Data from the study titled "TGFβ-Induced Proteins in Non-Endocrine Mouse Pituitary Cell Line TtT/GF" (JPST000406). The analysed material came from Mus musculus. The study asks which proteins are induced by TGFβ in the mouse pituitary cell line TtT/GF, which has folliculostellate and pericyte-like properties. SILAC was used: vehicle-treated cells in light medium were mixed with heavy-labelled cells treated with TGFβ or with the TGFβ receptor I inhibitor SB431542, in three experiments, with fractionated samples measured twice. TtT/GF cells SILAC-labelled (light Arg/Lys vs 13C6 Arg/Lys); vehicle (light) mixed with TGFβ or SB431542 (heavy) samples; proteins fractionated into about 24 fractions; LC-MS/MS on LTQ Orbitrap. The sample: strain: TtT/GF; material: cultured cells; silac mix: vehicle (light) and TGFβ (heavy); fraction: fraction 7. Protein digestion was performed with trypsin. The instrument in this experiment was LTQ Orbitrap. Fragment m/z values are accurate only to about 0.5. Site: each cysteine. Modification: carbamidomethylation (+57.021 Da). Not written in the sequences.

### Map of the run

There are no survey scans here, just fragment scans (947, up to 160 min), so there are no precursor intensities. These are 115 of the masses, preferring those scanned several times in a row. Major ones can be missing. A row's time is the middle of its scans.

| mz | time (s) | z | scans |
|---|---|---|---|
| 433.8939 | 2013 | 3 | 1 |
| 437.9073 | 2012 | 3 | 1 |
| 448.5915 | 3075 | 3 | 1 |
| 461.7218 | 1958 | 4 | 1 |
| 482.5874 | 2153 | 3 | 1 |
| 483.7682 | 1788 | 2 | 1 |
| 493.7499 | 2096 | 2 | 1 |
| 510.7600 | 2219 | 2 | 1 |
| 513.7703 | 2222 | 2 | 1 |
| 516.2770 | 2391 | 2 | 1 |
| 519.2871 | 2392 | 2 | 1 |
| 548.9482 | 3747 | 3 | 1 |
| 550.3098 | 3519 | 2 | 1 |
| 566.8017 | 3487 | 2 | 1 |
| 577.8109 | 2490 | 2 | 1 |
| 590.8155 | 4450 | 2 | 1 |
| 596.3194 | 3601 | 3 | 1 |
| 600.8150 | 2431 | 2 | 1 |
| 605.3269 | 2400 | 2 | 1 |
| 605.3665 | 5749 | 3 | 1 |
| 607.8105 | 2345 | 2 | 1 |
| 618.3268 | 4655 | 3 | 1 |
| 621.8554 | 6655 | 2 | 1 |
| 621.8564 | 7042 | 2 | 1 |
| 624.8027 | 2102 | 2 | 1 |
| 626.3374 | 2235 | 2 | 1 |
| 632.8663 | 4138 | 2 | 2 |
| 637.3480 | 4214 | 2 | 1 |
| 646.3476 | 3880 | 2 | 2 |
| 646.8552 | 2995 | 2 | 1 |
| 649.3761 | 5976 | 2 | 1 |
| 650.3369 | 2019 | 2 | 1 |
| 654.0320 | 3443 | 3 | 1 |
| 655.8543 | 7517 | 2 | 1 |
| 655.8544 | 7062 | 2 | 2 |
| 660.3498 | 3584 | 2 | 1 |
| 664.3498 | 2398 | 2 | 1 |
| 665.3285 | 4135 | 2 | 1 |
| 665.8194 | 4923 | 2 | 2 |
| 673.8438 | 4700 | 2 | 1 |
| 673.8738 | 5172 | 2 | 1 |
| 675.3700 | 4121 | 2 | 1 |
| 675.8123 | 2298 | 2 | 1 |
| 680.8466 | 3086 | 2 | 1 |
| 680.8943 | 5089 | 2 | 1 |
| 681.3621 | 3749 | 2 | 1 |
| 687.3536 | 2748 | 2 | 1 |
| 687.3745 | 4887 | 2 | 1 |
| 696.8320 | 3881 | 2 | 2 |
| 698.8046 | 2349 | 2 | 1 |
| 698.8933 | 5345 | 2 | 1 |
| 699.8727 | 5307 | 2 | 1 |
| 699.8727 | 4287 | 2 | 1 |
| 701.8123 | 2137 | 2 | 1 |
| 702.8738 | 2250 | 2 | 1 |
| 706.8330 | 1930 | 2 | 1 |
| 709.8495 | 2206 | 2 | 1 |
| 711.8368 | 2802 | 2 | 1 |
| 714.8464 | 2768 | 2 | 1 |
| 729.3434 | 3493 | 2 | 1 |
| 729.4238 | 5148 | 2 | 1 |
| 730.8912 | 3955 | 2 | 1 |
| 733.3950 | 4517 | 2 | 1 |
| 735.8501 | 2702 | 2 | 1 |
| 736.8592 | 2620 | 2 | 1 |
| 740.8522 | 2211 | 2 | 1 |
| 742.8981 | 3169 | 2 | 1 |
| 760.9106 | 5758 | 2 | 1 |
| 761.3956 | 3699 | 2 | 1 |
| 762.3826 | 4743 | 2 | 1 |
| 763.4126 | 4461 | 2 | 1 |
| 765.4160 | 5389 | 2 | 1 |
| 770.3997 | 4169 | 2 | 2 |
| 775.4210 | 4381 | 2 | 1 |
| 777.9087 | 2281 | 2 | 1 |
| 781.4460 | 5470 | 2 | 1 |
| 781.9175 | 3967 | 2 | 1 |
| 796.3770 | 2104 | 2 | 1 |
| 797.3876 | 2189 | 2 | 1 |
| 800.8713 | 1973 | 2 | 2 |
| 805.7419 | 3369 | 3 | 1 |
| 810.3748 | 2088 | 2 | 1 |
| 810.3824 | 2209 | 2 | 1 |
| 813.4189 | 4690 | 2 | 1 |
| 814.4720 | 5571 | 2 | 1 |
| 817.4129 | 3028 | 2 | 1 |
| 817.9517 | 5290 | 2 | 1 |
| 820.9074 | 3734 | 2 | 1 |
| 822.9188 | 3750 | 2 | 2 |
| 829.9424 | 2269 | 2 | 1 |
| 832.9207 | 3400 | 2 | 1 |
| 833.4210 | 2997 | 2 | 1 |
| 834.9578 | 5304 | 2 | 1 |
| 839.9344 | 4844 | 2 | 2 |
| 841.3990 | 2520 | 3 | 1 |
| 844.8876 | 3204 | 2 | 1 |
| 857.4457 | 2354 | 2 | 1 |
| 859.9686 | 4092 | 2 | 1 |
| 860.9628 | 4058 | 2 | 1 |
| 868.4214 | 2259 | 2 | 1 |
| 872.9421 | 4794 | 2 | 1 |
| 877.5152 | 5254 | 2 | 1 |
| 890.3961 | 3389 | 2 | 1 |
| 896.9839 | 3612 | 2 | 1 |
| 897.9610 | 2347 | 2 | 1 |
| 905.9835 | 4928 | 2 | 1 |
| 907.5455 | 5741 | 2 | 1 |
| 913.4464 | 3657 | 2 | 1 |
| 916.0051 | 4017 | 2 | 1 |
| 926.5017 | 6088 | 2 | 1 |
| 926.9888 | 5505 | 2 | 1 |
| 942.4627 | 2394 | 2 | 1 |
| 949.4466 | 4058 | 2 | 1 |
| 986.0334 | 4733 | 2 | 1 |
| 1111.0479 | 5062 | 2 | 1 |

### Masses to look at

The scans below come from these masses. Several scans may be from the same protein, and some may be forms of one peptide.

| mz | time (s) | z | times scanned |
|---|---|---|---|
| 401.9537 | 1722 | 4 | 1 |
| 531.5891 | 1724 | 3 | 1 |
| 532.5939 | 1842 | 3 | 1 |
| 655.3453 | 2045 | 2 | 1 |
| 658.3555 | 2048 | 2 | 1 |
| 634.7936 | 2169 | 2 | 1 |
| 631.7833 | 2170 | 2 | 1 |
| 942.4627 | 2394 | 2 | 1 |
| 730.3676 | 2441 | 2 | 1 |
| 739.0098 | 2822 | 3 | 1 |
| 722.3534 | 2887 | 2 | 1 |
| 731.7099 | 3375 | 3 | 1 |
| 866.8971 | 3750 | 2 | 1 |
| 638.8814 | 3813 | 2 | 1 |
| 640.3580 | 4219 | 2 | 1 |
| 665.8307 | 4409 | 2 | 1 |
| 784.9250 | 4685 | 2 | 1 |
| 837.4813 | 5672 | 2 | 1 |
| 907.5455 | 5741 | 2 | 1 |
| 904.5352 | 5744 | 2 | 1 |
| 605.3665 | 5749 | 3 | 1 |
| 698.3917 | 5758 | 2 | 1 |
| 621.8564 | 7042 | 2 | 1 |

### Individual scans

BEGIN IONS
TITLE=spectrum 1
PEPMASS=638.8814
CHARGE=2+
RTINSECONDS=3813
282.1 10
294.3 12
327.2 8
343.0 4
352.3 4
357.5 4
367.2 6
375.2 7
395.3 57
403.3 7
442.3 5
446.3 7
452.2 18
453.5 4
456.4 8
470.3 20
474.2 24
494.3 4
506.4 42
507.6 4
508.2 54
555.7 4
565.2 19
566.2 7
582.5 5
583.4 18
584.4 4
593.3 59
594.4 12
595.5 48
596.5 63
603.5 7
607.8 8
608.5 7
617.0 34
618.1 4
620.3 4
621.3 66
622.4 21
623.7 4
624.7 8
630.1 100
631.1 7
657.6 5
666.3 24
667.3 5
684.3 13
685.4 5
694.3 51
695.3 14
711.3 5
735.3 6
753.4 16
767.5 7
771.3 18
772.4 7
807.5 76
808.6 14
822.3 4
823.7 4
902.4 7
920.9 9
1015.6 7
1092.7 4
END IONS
Peak labels: 294.3: y2; 506.4: y4; 593.3: y5; 694.3: y6; 807.5: y7; 1092.7: y10; 582.5: y11++; 470.3: b5; 583.4: b6; 684.3: b7; 771.3: b8; 452.2: b5-H2O; 565.2: b6-H2O; 666.3: b7-H2O; 753.4: b8-H2O; 442.3: a5; 630.1: precursor-H2O++; 566.2: b6-H2O isotope; 584.4: b6 isotope; 594.4: y5 isotope; 667.3: b7-H2O isotope; 685.4: b7 isotope; 695.3: y6 isotope; 772.4: b8 isotope; 808.6: y7 isotope
Candidate: IAATILTSPDLR[Label:13C(6)] (confident, 99%)

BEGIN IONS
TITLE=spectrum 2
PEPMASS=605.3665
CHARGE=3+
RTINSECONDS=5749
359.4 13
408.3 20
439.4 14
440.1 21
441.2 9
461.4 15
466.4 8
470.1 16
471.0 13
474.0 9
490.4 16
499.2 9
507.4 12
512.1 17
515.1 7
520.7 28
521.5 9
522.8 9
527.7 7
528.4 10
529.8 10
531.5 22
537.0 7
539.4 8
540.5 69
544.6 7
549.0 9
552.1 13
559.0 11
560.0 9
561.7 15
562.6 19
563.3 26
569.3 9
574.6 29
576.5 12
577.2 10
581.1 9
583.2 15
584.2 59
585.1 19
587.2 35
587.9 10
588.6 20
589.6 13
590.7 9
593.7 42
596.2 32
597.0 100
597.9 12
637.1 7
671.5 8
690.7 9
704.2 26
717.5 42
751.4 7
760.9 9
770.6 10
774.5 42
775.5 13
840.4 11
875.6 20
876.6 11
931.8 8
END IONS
Peak labels: 408.3: y3; 507.4: y4; 717.5: y6; 774.5: y7; 875.6: y8; 544.6: y10++; 840.4: b8; 520.7: b10++; 704.2: b14++; 540.5: b11-H2O++; 751.4: b15-H2O++; 775.5: y7 isotope; 876.6: y8 isotope
Candidate: QLDSGLLLVTGPLVINR[Label:13C(6)] (likely, 65%)

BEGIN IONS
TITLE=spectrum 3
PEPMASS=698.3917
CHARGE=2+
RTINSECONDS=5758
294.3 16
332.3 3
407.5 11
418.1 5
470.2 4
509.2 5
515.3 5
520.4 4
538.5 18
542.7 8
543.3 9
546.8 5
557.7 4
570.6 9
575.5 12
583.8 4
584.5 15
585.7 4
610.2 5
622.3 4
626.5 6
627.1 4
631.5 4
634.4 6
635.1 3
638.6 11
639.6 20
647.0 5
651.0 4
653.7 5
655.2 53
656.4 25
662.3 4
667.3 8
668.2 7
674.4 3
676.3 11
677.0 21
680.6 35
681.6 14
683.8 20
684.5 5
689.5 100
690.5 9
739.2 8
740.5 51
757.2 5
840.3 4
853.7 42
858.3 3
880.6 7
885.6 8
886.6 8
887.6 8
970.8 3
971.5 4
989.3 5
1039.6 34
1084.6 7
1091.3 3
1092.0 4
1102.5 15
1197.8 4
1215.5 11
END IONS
Peak labels: 294.3: y2; 407.5: y3; 538.5: y4; 639.6: y5; 740.5: y6; 853.7: y7; 1039.6: y8; 584.5: y9++; 543.3: b4; 858.3: b7; 1102.5: b9; 1215.5: b10; 575.5: y9-H2O++; 971.5: b8-H2O; 1084.6: b9-H2O; 1197.8: b10-H2O; 515.3: a4; 689.5: precursor-H2O++
Candidate: LDQWLTTMLLR[Label:13C(6)] (confident, 99%)

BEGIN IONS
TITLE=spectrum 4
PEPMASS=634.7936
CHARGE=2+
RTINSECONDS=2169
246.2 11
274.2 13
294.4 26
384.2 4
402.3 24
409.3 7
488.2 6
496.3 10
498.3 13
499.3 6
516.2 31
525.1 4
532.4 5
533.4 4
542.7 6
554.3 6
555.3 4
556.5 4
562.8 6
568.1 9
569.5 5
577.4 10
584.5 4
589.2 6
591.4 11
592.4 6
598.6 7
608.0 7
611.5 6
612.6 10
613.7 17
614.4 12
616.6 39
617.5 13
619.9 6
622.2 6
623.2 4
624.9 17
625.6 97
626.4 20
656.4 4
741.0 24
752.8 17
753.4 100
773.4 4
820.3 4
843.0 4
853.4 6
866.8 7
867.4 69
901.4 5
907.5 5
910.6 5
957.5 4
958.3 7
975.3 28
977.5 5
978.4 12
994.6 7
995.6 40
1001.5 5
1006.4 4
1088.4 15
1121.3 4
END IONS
Peak labels: 294.4: y2; 409.3: y3; 496.3: y4; 656.4: y5; 753.4: y6; 867.4: y7; 995.6: y8; 274.2: b2; 402.3: b3; 516.2: b4; 773.4: b6; 975.3: b8; 1088.4: b9; 977.5: y8-H2O; 978.4: y8-NH3; 384.2: b3-H2O; 957.5: b8-H2O; 958.3: b8-NH3; 246.2: a2; 488.2: a4; 498.3: b4-H2O or y8++; 625.6: precursor-H2O++
Candidate: CLQNPCSDIR[Label:13C(6)] (confident, 99%)

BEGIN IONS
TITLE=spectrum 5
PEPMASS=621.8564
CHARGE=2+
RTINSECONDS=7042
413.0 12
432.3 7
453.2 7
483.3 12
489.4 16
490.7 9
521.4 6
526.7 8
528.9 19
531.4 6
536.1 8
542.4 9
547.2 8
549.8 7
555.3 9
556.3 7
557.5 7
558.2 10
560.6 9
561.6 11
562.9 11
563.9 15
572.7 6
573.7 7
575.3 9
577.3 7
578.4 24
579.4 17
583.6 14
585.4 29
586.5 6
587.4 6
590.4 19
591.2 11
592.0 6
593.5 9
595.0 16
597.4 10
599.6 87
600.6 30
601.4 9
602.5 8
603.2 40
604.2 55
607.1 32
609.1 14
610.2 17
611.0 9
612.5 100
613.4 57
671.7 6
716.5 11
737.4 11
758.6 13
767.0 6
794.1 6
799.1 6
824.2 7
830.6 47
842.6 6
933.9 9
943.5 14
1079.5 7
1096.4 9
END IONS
Peak labels: 432.3: y4; 489.4: y5; 716.5: y7; 830.6: y8; 943.5: y9; 528.9: y10++; 413.0: b4; 1096.4: b11; 585.4: y6-NH3; 737.4: b7-NH3; 1079.5: b11-NH3; 612.5: precursor-H2O++
Candidate: ADLINNLGTIAK (probable, 90%)

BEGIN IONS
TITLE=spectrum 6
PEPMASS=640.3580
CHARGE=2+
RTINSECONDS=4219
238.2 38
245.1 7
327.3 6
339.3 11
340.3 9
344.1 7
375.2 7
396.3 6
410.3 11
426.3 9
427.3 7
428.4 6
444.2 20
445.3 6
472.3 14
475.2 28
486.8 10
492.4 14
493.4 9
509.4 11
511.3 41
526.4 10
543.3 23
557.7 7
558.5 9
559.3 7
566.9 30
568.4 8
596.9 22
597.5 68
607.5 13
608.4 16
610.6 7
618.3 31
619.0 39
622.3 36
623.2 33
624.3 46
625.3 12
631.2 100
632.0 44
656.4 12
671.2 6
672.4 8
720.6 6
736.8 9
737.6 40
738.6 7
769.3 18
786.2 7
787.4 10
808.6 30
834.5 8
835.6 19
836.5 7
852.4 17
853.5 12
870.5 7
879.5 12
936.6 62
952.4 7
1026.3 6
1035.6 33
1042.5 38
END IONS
Peak labels: 238.2: y2; 410.3: y4; 511.3: y5; 624.3: y6; 737.6: y7; 808.6: y8; 879.5: y9; 936.6: y10; 1035.6: y11; 566.9: y12++; 245.1: b2; 344.1: b3; 472.3: b5; 543.3: b6; 656.4: b7; 769.3: b8; 870.5: b9; 1042.5: b11; 444.2: a5; 631.2: precursor-H2O++; 625.3: y6 isotope; 738.6: y7 isotope
Candidate: FPVGAALLTGDGR[Label:13C(6)] (confident, 99%)

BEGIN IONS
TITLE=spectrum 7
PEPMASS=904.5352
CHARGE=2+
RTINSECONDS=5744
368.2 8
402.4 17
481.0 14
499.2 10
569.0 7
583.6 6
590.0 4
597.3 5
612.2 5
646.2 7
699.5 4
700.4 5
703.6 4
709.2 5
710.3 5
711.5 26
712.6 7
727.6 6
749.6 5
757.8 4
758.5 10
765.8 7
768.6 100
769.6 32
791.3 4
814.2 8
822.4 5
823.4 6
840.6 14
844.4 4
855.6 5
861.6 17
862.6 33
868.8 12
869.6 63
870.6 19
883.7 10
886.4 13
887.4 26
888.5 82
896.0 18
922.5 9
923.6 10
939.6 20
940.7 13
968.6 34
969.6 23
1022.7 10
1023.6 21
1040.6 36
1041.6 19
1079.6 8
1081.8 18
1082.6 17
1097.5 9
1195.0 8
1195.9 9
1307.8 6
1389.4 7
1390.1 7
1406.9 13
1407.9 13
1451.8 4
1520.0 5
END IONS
Peak labels: 402.4: y3; 711.5: y6; 768.6: y7; 869.6: y8; 968.6: y9; 1081.8: y10; 727.6: b7; 840.6: b8; 939.6: b9; 1040.6: b10; 1406.9: b14; 1520.0: b15; 597.3: b6-NH3; 823.4: b8-NH3; 922.5: b9-NH3; 1022.7: b10-H2O; 1023.6: b10-NH3; 1079.6: b11-H2O; 699.5: a7; 712.6: y6 isotope; 769.6: y7 isotope; 870.6: y8 isotope; 940.7: b9 isotope; 969.6: y9 isotope; 1041.6: b10 isotope; 1407.9: b14 isotope
Candidate: QLDSGLLLVTGPLVINR (confident, 99%)

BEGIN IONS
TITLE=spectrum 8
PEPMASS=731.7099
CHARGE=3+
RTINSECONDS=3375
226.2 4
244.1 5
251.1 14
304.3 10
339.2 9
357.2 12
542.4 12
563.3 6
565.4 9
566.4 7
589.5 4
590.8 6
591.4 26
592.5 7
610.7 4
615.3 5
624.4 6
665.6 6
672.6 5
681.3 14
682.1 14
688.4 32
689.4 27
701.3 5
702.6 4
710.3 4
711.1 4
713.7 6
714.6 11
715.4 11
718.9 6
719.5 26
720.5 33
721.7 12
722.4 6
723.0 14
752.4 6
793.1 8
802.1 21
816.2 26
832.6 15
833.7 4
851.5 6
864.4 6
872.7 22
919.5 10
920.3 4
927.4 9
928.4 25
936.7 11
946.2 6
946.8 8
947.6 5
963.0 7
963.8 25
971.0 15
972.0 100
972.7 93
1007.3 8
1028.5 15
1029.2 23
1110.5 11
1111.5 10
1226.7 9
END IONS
Peak labels: 591.4: y5; 719.5: y6; 832.6: y7; 542.4: y9++; 665.6: y11++; 816.2: y14++; 872.7: y15++; 936.7: y16++; 972.0: y17++; 1028.5: y18++; 251.1: b2; 563.3: b5; 1110.5: b10; 624.4: b11++; 681.3: b12++; 802.1: b14++; 1007.3: b18++; 963.0: y17-H2O++; 304.3: b3-H2O; 615.3: b11-H2O++; 592.5: y5 isotope; 833.7: y7 isotope; 1111.5: b10 isotope
Candidate: HLAQIGDEMDHNIQPTLVR[Label:13C(6)] (confident, 99%)

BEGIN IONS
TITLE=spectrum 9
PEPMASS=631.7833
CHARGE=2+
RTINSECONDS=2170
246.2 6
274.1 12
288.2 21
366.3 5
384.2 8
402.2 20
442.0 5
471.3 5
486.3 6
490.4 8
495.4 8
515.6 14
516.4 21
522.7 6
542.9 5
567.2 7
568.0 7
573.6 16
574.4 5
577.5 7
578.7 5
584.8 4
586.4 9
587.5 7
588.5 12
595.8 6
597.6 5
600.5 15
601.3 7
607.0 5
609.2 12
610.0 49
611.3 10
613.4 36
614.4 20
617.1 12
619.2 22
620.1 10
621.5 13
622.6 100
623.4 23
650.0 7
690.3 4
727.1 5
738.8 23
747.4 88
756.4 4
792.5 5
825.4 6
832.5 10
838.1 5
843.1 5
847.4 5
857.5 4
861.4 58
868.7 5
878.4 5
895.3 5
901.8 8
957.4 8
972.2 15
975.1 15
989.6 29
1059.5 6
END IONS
Relative to scan 4, this peptide measures about 6.02 Da lighter. Recurring here: scan 4's b2, b3 and b4. Moved by the same mass: scan 4's y2 to 288.2, y4 to 490.4, y6 to 747.4, y7 to 861.4, y8 to 989.6.
Peak labels: 288.2: y2; 490.4: y4; 747.4: y6; 861.4: y7; 989.6: y8; 495.4: y8++; 274.1: b2; 402.2: b3; 516.4: b4; 613.4: b5; 384.2: b3-H2O; 756.4: b6-NH3; 957.4: b8-H2O; 246.2: a2; 622.6: precursor-H2O++
Candidate: CLQNPCSDIR (confident, 99%)

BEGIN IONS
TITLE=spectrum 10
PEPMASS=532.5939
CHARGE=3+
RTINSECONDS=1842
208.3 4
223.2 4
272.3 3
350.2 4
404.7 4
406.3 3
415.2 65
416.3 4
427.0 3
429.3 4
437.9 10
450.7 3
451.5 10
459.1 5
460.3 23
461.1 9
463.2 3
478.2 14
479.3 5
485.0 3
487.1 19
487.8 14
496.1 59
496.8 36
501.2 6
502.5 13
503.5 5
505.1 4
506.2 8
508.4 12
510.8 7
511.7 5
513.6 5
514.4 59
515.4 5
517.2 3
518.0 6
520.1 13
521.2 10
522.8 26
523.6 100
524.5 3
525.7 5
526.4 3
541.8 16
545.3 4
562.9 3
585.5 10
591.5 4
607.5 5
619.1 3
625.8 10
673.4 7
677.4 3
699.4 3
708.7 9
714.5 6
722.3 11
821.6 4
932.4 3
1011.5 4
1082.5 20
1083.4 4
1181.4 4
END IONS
Peak labels: 415.2: y3; 208.3: y3++; 514.4: y4; 585.5: y5; 714.5: y6; 437.9: y7++; 673.4: y11++; 487.1: y12+++; 350.2: b3; 478.2: b4; 722.3: b6; 1011.5: b8; 506.2: b8++; 1082.5: b9; 541.8: b9++; 1181.4: b10; 591.5: b10++; 708.7: b12++; 460.3: b4-H2O; 223.2: a2; 416.3: y3 isotope; 479.3: b4 isotope; 515.4: y4 isotope; 1083.4: b9 isotope
Candidate: HLVQEDCEAVPHR[Label:13C(6)] (confident, 99%)

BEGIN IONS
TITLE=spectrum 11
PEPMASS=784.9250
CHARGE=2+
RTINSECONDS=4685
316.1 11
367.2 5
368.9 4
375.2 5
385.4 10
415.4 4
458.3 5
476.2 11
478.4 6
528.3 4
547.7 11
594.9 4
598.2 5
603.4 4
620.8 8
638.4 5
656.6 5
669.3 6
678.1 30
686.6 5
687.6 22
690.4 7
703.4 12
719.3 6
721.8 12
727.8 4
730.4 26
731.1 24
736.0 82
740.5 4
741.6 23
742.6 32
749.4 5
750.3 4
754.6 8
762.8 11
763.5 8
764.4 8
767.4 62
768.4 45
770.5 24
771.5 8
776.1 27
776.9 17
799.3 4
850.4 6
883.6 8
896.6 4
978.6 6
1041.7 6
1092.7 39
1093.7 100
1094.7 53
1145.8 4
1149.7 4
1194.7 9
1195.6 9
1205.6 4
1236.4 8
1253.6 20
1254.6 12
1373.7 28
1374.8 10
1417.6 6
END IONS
Peak labels: 316.1: y2; 415.4: y3; 528.3: y4; 656.6: y5; 770.5: y6; 883.6: y7; 1093.7: y9; 547.7: y9++; 1194.7: y10; 678.1: y11++; 375.2: b3; 476.2: b4; 799.3: b7; 1253.6: b11; 638.4: y5-H2O; 978.6: y8-H2O; 458.3: b4-H2O; 776.1: precursor-H2O++; 771.5: y6 isotope; 1094.7: y9 isotope; 1195.6: y10 isotope; 1254.6: b11 isotope
Candidate: VDCTPLLNQLVYK[Label:13C(6)] (confident, 99%)

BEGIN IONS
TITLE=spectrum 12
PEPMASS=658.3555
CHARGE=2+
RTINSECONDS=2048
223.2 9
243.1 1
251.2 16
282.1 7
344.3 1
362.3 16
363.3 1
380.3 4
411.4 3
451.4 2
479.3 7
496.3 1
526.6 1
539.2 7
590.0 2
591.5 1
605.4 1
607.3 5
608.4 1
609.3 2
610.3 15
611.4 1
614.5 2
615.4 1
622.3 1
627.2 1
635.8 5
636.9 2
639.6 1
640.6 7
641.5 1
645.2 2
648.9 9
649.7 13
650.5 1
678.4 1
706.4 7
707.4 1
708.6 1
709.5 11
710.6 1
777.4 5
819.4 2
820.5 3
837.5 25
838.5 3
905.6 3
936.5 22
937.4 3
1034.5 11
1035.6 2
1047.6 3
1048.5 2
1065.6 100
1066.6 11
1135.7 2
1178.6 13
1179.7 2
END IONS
Peak labels: 282.1: y2; 411.4: y3; 539.2: y4; 610.3: y5; 709.5: y6; 837.5: y7; 936.5: y8; 1065.6: y9; 1178.6: y10; 251.2: b2; 380.3: b3; 479.3: b4; 607.3: b5; 706.4: b6; 777.4: b7; 905.6: b8; 1034.5: b9; 1135.7: b10; 820.5: y7-NH3; 1047.6: y9-H2O; 362.3: b3-H2O; 223.2: a2; 363.3: b3-H2O isotope; 608.4: b5 isotope; 611.4: y5 isotope; 707.4: b6 isotope; 710.6: y6 isotope; 838.5: y7 isotope; 937.4: y8 isotope; 1035.6: b9 isotope; 1066.6: y9 isotope; 1179.7: y10 isotope
Candidate: HIEVQVAQETR[Label:13C(6)] (confident, 99%)

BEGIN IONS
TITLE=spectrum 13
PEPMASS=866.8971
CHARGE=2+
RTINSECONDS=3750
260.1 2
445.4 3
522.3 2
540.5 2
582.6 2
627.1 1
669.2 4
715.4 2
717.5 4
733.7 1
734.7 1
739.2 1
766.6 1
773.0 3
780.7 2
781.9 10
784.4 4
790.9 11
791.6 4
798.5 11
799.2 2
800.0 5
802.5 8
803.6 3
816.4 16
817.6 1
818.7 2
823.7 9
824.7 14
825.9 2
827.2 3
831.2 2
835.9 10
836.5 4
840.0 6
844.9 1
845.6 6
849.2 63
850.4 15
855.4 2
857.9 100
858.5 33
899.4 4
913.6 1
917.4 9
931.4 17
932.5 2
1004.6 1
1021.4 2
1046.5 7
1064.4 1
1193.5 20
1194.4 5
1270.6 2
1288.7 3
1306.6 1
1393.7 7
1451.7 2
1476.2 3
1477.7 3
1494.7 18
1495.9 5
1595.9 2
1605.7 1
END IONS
Peak labels: 445.4: y3; 816.4: y6; 931.4: y7; 1193.5: y9; 1393.7: y11; 1494.7: y12; 540.5: b5; 802.5: b7; 917.4: b8; 1451.7: b12; 790.9: b13++; 1477.7: y12-NH3; 522.3: b5-H2O; 784.4: b7-H2O; 899.4: b8-H2O; 1270.6: b11-H2O; 781.9: b13-H2O++; 798.5: y13++ or y6-H2O; 857.9: precursor-H2O++; 803.6: b7 isotope; 817.6: y6 isotope; 932.5: y7 isotope; 1194.4: y9 isotope; 1495.9: y12 isotope
Candidate: HTTSIFDDFSHYEK[Label:13C(6)] (confident, 99%)

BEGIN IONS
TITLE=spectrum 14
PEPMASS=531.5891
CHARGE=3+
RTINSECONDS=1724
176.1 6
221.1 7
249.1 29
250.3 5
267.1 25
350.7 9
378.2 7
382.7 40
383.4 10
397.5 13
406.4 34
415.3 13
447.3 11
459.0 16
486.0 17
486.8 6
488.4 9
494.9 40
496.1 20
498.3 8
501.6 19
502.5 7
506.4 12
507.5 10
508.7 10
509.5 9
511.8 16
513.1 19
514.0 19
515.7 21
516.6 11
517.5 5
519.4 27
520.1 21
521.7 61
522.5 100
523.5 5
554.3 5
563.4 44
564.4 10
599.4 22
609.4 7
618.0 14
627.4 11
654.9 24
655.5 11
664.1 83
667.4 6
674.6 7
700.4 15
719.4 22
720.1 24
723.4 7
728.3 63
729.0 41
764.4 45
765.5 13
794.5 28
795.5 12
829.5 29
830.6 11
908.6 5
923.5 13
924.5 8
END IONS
Peak labels: 506.4: y4; 563.4: y5; 700.4: y6; 350.7: y6++; 829.5: y7; 415.3: y7++; 521.7: y9++; 599.4: y10++; 664.1: y11++; 728.3: y12++; 267.1: b2; 764.4: b6; 382.7: b6++; 447.3: b7++; 515.7: b8++; 618.0: b10++; 674.6: b11++; 488.4: y4-H2O; 249.1: b2-H2O; 378.2: b3-H2O; 564.4: y5 isotope; 765.5: b6 isotope; 830.6: y7 isotope
Candidate: HEERPDEHGFIAR (confident, 99%)

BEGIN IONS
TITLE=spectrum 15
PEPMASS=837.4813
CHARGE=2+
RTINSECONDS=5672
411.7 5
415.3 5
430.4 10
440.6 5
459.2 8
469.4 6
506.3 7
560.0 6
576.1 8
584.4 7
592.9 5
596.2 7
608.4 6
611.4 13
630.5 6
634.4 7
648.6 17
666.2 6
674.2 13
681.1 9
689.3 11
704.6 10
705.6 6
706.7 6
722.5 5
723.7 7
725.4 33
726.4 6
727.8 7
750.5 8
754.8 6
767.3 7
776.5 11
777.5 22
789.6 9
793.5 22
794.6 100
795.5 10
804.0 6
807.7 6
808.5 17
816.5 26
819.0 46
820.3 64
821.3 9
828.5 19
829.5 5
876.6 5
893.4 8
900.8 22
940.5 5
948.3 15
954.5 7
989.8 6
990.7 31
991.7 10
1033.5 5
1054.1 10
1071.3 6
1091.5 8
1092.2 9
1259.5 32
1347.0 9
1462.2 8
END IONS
Peak labels: 893.4: y7; 990.7: y8; 1091.5: y9; 1259.5: y11; 630.5: y11++; 1347.0: y12; 674.2: y12++; 415.3: b4; 666.2: b7-H2O; 828.5: precursor-H2O++; 991.7: y8 isotope
Candidate: LVDSPATPIWQLISK[Label:13C(6)] (possible, 50%)

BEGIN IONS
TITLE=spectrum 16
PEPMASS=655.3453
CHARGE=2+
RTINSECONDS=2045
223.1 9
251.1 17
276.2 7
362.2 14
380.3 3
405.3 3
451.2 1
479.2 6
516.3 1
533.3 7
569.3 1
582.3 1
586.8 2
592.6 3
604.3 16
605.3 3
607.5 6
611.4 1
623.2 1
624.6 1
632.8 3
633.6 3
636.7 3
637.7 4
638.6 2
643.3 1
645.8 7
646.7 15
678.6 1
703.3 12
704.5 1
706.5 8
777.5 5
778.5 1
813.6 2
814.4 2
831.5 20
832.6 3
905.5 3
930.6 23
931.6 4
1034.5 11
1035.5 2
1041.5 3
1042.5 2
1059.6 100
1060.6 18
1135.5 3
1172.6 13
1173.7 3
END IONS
Against scan 12, this peptide measures about 6.02 Da lighter. The peaks in common include scan 12's b3, b4, b5, b6, b7, b8, b9 and b10. Moved by the same mass: that scan's y2 to 276.2, y3 to 405.3, y4 to 533.3, y5 to 604.3, y6 to 703.3.
Peak labels: 276.2: y2; 405.3: y3; 533.3: y4; 604.3: y5; 703.3: y6; 831.5: y7; 930.6: y8; 1059.6: y9; 1172.6: y10; 251.1: b2; 380.3: b3; 479.2: b4; 607.5: b5; 706.5: b6; 777.5: b7; 905.5: b8; 1034.5: b9; 1135.5: b10; 1041.5: y9-H2O; 362.2: b3-H2O; 223.1: a2; 646.7: precursor-H2O++; 605.3: y5 isotope; 704.5: y6 isotope; 778.5: b7 isotope; 832.6: y7 isotope; 931.6: y8 isotope; 1035.5: b9 isotope; 1060.6: y9 isotope; 1173.7: y10 isotope
Candidate: HIEVQVAQETR (confident, 99%)

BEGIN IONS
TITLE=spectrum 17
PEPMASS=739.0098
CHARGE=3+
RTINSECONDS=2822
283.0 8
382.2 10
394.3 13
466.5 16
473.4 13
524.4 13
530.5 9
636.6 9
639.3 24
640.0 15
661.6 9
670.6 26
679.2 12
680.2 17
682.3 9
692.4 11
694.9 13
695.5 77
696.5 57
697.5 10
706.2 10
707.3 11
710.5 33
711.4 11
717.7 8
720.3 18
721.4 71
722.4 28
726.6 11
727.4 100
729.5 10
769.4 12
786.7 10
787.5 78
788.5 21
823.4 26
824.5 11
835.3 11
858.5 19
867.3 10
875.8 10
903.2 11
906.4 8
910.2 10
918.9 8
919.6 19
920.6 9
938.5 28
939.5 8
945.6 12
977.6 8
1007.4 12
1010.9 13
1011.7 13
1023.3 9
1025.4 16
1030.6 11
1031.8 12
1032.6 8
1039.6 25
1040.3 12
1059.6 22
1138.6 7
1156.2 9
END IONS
Peak labels: 466.5: y4; 787.5: y7; 858.5: y8; 945.6: y9; 1059.6: y10; 530.5: y10++; 903.2: y16++; 1039.6: y19++; 524.4: b5; 710.5: b6; 823.4: b7; 938.5: b8; 1025.4: b9; 875.8: b16++; 918.9: b17++; 692.4: b6-H2O; 1138.6: b10-H2O; 711.4: b6 isotope; 788.5: y7 isotope; 824.5: b7 isotope; 939.5: b8 isotope
Candidate: HGTDLWIDSMNSAPSHSPEK[Label:13C(6)] (confident, 99%)

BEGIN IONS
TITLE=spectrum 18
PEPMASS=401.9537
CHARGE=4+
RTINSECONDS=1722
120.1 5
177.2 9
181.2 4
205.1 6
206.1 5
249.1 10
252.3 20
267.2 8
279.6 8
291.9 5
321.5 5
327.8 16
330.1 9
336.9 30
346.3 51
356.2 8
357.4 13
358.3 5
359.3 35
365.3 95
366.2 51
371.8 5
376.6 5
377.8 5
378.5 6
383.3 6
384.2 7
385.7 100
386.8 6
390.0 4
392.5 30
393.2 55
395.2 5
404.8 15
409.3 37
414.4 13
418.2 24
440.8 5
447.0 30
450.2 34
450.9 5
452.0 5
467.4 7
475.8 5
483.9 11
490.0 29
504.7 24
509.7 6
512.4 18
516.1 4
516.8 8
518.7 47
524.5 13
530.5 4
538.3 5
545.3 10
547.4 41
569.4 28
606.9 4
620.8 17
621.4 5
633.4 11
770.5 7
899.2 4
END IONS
Peak labels: 181.2: y1; 252.3: y2; 365.3: y3; 512.4: y4; 569.4: y5; 418.2: y7++; 524.5: y9++; 447.0: y11+++; 490.0: y12+++; 267.2: b2; 770.5: b6; 385.7: b6++; 450.2: b7++; 518.7: b8++; 346.3: b8+++; 547.4: b9++; 620.8: b10++; 414.4: b10+++; 249.1: b2-H2O; 120.1: imm(F)
Candidate: HEER[Label:13C(6)]PDEHGFIAR[Label:13C(6)] (confident, 99%)

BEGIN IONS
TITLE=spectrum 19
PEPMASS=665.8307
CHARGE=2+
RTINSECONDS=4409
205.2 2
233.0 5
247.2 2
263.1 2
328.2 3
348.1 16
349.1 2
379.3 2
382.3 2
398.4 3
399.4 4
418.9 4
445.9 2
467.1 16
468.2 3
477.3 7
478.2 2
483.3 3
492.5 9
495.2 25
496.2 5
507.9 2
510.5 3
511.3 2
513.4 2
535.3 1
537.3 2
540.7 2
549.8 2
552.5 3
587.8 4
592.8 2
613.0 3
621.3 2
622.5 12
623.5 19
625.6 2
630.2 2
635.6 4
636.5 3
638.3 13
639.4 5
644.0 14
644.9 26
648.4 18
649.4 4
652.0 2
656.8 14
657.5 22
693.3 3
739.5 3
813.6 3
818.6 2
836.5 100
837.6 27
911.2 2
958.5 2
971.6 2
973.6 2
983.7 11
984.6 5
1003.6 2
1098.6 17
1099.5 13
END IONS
Peak labels: 328.2: y2; 638.3: y6; 739.5: y7; 836.5: y8; 418.9: y8++; 983.7: y9; 492.5: y9++; 1098.6: y10; 233.0: b2; 348.1: b3; 495.2: b4; 693.3: b6; 621.3: y6-NH3; 483.3: y9-H2O++; 540.7: y10-H2O++; 477.3: b4-H2O; 656.8: precursor-H2O++; 478.2: b4-H2O isotope; 496.2: b4 isotope; 639.4: y6 isotope; 837.6: y8 isotope; 984.6: y9 isotope; 1099.5: y10 isotope
Candidate: TMDFPTPAAAFR[Label:13C(6)] (confident, 99%)

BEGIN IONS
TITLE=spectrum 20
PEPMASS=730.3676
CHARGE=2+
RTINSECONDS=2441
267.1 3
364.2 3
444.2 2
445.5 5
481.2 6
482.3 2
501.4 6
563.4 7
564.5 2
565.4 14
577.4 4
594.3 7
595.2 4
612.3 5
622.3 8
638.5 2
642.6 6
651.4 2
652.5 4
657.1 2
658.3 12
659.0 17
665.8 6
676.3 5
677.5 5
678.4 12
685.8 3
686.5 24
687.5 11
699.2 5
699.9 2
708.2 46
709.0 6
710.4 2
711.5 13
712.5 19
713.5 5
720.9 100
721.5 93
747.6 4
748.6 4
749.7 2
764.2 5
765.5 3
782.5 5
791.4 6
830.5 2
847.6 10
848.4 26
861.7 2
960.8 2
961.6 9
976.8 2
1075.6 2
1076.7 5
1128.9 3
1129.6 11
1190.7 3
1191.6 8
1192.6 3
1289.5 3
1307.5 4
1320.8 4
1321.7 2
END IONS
Peak labels: 563.4: y4; 678.4: y5; 791.4: y6; 848.4: y7; 961.6: y8; 1129.6: y10; 565.4: y10++; 622.3: y11++; 612.3: b6; 782.5: b8; 1307.5: b12; 830.5: y7-H2O; 481.2: b5-H2O; 594.3: b6-H2O; 651.4: b7-H2O; 765.5: b8-NH3; 721.5: precursor-H2O++; 564.5: y4 isotope
Candidate: ESNPALGIDCLHK[Label:13C(6)] (confident, 99%)

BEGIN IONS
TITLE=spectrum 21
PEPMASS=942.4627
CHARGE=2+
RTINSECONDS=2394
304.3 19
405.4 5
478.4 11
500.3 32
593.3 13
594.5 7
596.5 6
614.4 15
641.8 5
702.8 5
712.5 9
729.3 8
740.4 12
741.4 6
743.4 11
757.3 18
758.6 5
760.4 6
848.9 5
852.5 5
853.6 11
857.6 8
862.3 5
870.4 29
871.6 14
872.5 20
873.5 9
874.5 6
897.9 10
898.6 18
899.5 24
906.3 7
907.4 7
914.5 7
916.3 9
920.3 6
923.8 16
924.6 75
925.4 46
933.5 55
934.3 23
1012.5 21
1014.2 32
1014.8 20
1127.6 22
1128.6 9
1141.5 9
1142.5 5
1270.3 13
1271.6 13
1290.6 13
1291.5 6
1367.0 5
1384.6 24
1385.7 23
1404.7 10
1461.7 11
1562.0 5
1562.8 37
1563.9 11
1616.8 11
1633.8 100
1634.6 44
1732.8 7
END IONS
Peak labels: 500.3: y4; 614.4: y5; 743.4: y6; 872.5: y7; 1127.6: y10; 1290.6: y11; 1404.7: y12; 702.8: y12++; 1461.7: y13; 1562.8: y14; 1633.8: y15; 757.3: b7; 870.4: b8; 1012.5: b10; 1141.5: b11; 1384.6: b13; 304.3: b3-H2O; 405.4: b4-H2O; 740.4: b7-NH3; 852.5: b8-H2O; 729.3: a7; 933.5: precursor-H2O++; 741.4: b7-NH3 isotope; 871.6: b8 isotope; 873.5: y7 isotope; 1128.6: y10 isotope; 1142.5: b11 isotope; 1291.5: y11 isotope; 1385.7: b13 isotope; 1563.9: y14 isotope; 1634.6: y15 isotope
Candidate: HLATGNYLAAEENPSYK[Label:13C(6)] (confident, 99%)

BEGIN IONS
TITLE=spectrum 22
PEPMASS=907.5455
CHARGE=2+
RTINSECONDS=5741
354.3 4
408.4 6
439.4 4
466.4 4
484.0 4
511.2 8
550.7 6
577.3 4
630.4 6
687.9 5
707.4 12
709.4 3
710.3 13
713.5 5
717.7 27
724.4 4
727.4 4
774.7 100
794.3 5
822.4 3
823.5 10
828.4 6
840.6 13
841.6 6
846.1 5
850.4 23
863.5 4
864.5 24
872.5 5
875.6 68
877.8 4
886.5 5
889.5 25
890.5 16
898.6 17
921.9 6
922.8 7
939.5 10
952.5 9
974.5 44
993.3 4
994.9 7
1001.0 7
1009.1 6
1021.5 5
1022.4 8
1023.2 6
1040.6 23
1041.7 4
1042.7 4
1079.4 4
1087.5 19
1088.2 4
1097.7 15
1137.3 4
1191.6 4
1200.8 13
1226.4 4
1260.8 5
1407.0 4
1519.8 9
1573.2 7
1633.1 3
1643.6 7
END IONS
Relative to scan 7, the neutral mass is about 6.02 Da heavier. The peaks in common include scan 7's b7, b8, b9, b10, b14 and b15. Moved by the same mass: scan 7's y3 to 408.4, y6 to 717.7, y7 to 774.7, y8 to 875.6, y9 to 974.5.
Peak labels: 408.4: y3; 717.7: y6; 774.7: y7; 875.6: y8; 974.5: y9; 1087.5: y10; 1200.8: y11; 727.4: b7; 840.6: b8; 939.5: b9; 1040.6: b10; 1097.7: b11; 1407.0: b14; 1519.8: b15; 709.4: b7-H2O; 710.3: b7-NH3; 822.4: b8-H2O; 823.5: b8-NH3; 898.6: precursor-H2O++; 841.6: b8 isotope; 1041.7: b10 isotope
Candidate: QLDSGLLLVTGPLVINR[Label:13C(6)] (confident, 99%)

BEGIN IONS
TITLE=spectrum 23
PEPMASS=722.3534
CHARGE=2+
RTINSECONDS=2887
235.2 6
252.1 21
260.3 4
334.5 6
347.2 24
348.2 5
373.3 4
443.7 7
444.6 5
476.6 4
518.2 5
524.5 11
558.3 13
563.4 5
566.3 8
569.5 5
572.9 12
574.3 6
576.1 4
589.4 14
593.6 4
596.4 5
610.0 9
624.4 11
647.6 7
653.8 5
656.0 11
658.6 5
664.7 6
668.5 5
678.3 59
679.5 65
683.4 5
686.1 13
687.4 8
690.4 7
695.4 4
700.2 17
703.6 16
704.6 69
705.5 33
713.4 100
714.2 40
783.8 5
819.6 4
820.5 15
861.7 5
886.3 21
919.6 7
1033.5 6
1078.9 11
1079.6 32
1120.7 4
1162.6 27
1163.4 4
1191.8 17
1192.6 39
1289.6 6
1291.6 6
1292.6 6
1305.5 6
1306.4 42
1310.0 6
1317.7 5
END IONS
Peak labels: 558.3: y4; 820.5: y6; 919.6: y7; 1079.6: y8; 1192.6: y9; 1306.4: y10; 252.1: b2; 624.4: b5; 886.3: b7; 1033.5: b8; 1162.6: b9; 1291.6: b10; 1289.6: y10-NH3; 235.2: b2-NH3; 347.2: b3-H2O; 596.4: a5; 695.4: a6; 713.4: precursor-H2O++
Candidate: HNLCVVYFEEK[Label:13C(6)] (confident, 99%)

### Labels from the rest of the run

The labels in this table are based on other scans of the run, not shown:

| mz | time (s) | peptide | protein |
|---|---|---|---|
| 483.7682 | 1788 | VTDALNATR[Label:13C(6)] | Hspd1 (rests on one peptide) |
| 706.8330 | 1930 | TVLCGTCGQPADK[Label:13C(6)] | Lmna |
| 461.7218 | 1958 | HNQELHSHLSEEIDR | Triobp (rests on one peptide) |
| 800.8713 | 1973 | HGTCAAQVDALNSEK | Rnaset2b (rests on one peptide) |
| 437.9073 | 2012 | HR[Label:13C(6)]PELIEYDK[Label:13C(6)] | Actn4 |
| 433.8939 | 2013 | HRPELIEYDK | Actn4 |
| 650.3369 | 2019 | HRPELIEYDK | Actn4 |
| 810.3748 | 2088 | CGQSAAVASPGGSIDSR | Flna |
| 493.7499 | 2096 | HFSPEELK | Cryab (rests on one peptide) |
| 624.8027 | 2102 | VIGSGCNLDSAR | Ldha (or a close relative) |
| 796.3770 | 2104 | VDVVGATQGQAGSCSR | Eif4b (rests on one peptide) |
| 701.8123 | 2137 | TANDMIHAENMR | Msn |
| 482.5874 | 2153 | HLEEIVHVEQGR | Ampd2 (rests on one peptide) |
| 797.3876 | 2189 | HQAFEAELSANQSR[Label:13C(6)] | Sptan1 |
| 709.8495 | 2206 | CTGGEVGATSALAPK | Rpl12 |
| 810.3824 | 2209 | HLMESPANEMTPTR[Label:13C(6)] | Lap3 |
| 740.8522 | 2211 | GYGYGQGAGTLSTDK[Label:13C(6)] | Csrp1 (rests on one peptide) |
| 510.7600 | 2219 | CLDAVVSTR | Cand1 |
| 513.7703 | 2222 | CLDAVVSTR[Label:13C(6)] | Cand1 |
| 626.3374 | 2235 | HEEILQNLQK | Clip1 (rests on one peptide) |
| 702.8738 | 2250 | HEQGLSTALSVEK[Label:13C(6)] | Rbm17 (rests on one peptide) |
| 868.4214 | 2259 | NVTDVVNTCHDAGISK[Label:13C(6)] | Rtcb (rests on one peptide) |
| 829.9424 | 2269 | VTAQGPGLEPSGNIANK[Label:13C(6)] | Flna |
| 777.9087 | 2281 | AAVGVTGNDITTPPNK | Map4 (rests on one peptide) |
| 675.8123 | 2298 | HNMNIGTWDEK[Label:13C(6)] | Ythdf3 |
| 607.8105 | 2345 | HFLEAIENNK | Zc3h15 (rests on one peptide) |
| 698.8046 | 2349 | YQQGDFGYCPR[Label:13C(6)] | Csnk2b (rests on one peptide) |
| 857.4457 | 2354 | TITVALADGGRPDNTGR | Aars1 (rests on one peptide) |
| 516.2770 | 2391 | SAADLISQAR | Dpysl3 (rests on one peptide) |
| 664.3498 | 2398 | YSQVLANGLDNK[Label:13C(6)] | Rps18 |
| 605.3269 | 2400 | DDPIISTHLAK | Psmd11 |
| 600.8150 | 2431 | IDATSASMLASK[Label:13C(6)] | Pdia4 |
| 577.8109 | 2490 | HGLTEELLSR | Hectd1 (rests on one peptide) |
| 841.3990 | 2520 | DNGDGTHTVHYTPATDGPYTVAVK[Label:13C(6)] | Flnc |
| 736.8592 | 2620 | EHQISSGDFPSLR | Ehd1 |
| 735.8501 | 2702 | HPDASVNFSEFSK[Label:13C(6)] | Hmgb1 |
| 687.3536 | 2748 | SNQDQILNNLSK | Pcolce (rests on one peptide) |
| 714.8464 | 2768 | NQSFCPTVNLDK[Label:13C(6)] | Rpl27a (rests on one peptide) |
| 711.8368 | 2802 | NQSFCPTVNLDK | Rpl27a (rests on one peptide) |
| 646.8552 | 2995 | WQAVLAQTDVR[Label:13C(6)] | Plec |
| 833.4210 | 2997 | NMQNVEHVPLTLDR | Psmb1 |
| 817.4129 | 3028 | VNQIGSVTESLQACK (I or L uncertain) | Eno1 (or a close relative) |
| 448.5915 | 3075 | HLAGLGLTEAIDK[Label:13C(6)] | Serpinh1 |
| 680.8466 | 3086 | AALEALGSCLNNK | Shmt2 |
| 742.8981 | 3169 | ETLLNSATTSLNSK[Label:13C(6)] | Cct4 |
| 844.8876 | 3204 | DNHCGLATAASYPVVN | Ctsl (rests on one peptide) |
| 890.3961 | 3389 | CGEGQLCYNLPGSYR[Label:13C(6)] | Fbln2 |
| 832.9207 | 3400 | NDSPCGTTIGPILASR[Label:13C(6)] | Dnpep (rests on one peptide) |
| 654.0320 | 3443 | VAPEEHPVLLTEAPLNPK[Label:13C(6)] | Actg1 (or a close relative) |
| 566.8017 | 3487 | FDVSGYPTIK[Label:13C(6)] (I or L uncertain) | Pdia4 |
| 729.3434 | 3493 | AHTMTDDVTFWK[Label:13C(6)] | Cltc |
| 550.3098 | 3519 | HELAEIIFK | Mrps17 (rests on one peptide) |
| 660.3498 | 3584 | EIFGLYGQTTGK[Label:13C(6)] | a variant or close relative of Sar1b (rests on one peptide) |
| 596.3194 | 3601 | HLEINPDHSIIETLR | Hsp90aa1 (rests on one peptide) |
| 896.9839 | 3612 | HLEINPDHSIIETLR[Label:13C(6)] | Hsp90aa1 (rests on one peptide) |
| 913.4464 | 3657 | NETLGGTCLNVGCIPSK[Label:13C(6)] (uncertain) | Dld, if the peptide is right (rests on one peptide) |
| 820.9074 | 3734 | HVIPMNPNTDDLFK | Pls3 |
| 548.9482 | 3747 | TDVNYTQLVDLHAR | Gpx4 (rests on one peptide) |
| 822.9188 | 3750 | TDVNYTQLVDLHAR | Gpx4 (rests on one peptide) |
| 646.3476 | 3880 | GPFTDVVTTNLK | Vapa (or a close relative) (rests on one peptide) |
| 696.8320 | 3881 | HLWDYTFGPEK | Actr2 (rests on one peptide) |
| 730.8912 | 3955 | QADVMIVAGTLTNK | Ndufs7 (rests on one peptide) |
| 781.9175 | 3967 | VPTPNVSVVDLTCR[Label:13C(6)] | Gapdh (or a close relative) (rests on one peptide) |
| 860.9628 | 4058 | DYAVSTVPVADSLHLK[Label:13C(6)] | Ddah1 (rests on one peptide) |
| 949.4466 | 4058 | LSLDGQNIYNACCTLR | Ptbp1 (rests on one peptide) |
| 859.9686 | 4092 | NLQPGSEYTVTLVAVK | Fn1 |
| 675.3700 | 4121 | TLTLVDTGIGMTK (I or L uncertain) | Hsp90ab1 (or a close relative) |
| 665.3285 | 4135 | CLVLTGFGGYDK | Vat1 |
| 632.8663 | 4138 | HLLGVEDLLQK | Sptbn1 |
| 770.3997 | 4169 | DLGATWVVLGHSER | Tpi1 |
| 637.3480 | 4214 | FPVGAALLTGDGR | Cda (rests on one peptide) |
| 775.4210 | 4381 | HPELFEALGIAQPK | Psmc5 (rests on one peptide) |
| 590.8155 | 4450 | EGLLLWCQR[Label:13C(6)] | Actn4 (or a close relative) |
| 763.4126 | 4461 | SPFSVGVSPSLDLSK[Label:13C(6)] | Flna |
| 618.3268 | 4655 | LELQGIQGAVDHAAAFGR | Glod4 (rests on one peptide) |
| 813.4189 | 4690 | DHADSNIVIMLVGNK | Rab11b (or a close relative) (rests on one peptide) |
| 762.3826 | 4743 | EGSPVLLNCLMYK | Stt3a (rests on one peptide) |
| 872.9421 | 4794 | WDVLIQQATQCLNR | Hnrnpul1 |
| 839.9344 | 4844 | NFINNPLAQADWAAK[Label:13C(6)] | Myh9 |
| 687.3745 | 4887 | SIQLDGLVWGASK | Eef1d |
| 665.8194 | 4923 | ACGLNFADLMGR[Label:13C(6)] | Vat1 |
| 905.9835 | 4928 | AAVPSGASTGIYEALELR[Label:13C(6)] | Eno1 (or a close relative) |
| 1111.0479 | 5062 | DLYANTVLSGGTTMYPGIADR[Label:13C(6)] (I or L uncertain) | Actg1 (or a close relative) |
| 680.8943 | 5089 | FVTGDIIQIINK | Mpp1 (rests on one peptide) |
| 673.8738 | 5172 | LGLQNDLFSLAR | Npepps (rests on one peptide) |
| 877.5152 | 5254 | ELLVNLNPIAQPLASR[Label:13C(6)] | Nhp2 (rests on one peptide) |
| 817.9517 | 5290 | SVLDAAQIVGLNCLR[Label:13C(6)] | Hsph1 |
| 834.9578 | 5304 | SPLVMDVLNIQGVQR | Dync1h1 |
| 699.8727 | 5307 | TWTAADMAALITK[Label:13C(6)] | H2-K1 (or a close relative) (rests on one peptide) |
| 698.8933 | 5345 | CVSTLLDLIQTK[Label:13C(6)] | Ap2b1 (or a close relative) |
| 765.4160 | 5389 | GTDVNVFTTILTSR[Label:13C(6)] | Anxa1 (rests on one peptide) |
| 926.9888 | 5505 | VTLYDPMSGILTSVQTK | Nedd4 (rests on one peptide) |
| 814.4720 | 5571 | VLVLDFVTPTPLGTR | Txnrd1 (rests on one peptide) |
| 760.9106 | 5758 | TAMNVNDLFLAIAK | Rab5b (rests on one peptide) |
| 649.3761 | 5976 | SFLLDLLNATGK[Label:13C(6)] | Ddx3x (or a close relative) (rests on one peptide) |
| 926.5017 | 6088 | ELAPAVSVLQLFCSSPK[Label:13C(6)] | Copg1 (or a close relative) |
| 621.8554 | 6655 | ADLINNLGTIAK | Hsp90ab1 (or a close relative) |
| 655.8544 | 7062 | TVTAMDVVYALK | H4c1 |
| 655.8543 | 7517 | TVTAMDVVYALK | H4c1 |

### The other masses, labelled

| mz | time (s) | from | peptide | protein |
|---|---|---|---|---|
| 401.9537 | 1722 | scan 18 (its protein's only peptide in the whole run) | HEER[Label:13C(6)]PDEHGFIAR[Label:13C(6)] | Hspb6 (rests on one peptide) |
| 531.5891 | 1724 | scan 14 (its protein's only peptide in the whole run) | HEERPDEHGFIAR | Hspb6 (rests on one peptide) |
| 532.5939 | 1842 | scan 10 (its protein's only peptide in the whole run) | HLVQEDCEAVPHR[Label:13C(6)] | Prmt7 (rests on one peptide) |
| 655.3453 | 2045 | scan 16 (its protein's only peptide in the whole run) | HIEVQVAQETR | Spag9 (rests on one peptide) |
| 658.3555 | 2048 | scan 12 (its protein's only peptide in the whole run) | HIEVQVAQETR[Label:13C(6)] | Spag9 (rests on one peptide) |
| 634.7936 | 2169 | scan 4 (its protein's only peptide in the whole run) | CLQNPCSDIR[Label:13C(6)] | Gcn1 (rests on one peptide) |
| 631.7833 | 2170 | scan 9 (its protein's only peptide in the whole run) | CLQNPCSDIR | Gcn1 (rests on one peptide) |
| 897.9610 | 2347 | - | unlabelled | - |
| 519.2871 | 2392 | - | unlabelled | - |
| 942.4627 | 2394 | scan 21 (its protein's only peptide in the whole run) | HLATGNYLAAEENPSYK[Label:13C(6)] | Itpr3 (rests on one peptide) |
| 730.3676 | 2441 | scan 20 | ESNPALGIDCLHK[Label:13C(6)] | Cct5 |
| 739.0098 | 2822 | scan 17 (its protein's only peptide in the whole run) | HGTDLWIDSMNSAPSHSPEK[Label:13C(6)] | Arfgap2 (rests on one peptide) |
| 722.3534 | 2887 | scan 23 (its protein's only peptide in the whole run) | HNLCVVYFEEK[Label:13C(6)] | Tmtc3 (rests on one peptide) |
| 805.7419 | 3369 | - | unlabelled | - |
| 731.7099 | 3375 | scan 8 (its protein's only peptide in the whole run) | HLAQIGDEMDHNIQPTLVR[Label:13C(6)] | Bid (rests on one peptide) |
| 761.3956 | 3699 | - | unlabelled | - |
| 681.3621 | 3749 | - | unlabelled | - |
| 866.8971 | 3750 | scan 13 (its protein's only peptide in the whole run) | HTTSIFDDFSHYEK[Label:13C(6)] | Ythdf1 (or a close relative) (rests on one peptide) |
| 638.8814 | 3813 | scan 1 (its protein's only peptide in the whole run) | IAATILTSPDLR[Label:13C(6)] | Got2 (rests on one peptide) |
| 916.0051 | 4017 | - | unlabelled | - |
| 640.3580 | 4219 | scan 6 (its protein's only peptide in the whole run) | FPVGAALLTGDGR[Label:13C(6)] | Cda (rests on one peptide) |
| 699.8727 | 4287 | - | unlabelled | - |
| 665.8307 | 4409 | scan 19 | TMDFPTPAAAFR[Label:13C(6)] | Nfu1 |
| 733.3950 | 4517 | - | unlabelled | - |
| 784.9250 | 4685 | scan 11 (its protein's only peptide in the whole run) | VDCTPLLNQLVYK[Label:13C(6)] | Naalad2 (rests on one peptide) |
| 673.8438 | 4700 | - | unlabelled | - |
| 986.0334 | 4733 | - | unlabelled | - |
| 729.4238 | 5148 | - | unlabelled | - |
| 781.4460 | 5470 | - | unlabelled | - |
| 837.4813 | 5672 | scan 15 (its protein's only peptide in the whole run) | LVDSPATPIWQLISK[Label:13C(6)] (uncertain) | Ubl4a, if the peptide is right (rests on one peptide) |
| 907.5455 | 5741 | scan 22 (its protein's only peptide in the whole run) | QLDSGLLLVTGPLVINR[Label:13C(6)] | Rpl6 (rests on one peptide) |
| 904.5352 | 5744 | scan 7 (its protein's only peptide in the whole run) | QLDSGLLLVTGPLVINR | Rpl6 (rests on one peptide) |
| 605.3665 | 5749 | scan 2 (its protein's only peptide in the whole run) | QLDSGLLLVTGPLVINR[Label:13C(6)] (uncertain) | Rpl6, if the peptide is right (rests on one peptide) |
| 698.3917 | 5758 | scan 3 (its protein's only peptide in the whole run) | LDQWLTTMLLR[Label:13C(6)] | Napa (or a close relative) (rests on one peptide) |
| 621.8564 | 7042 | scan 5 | ADLINNLGTIAK | Hsp90ab1 (or a close relative) |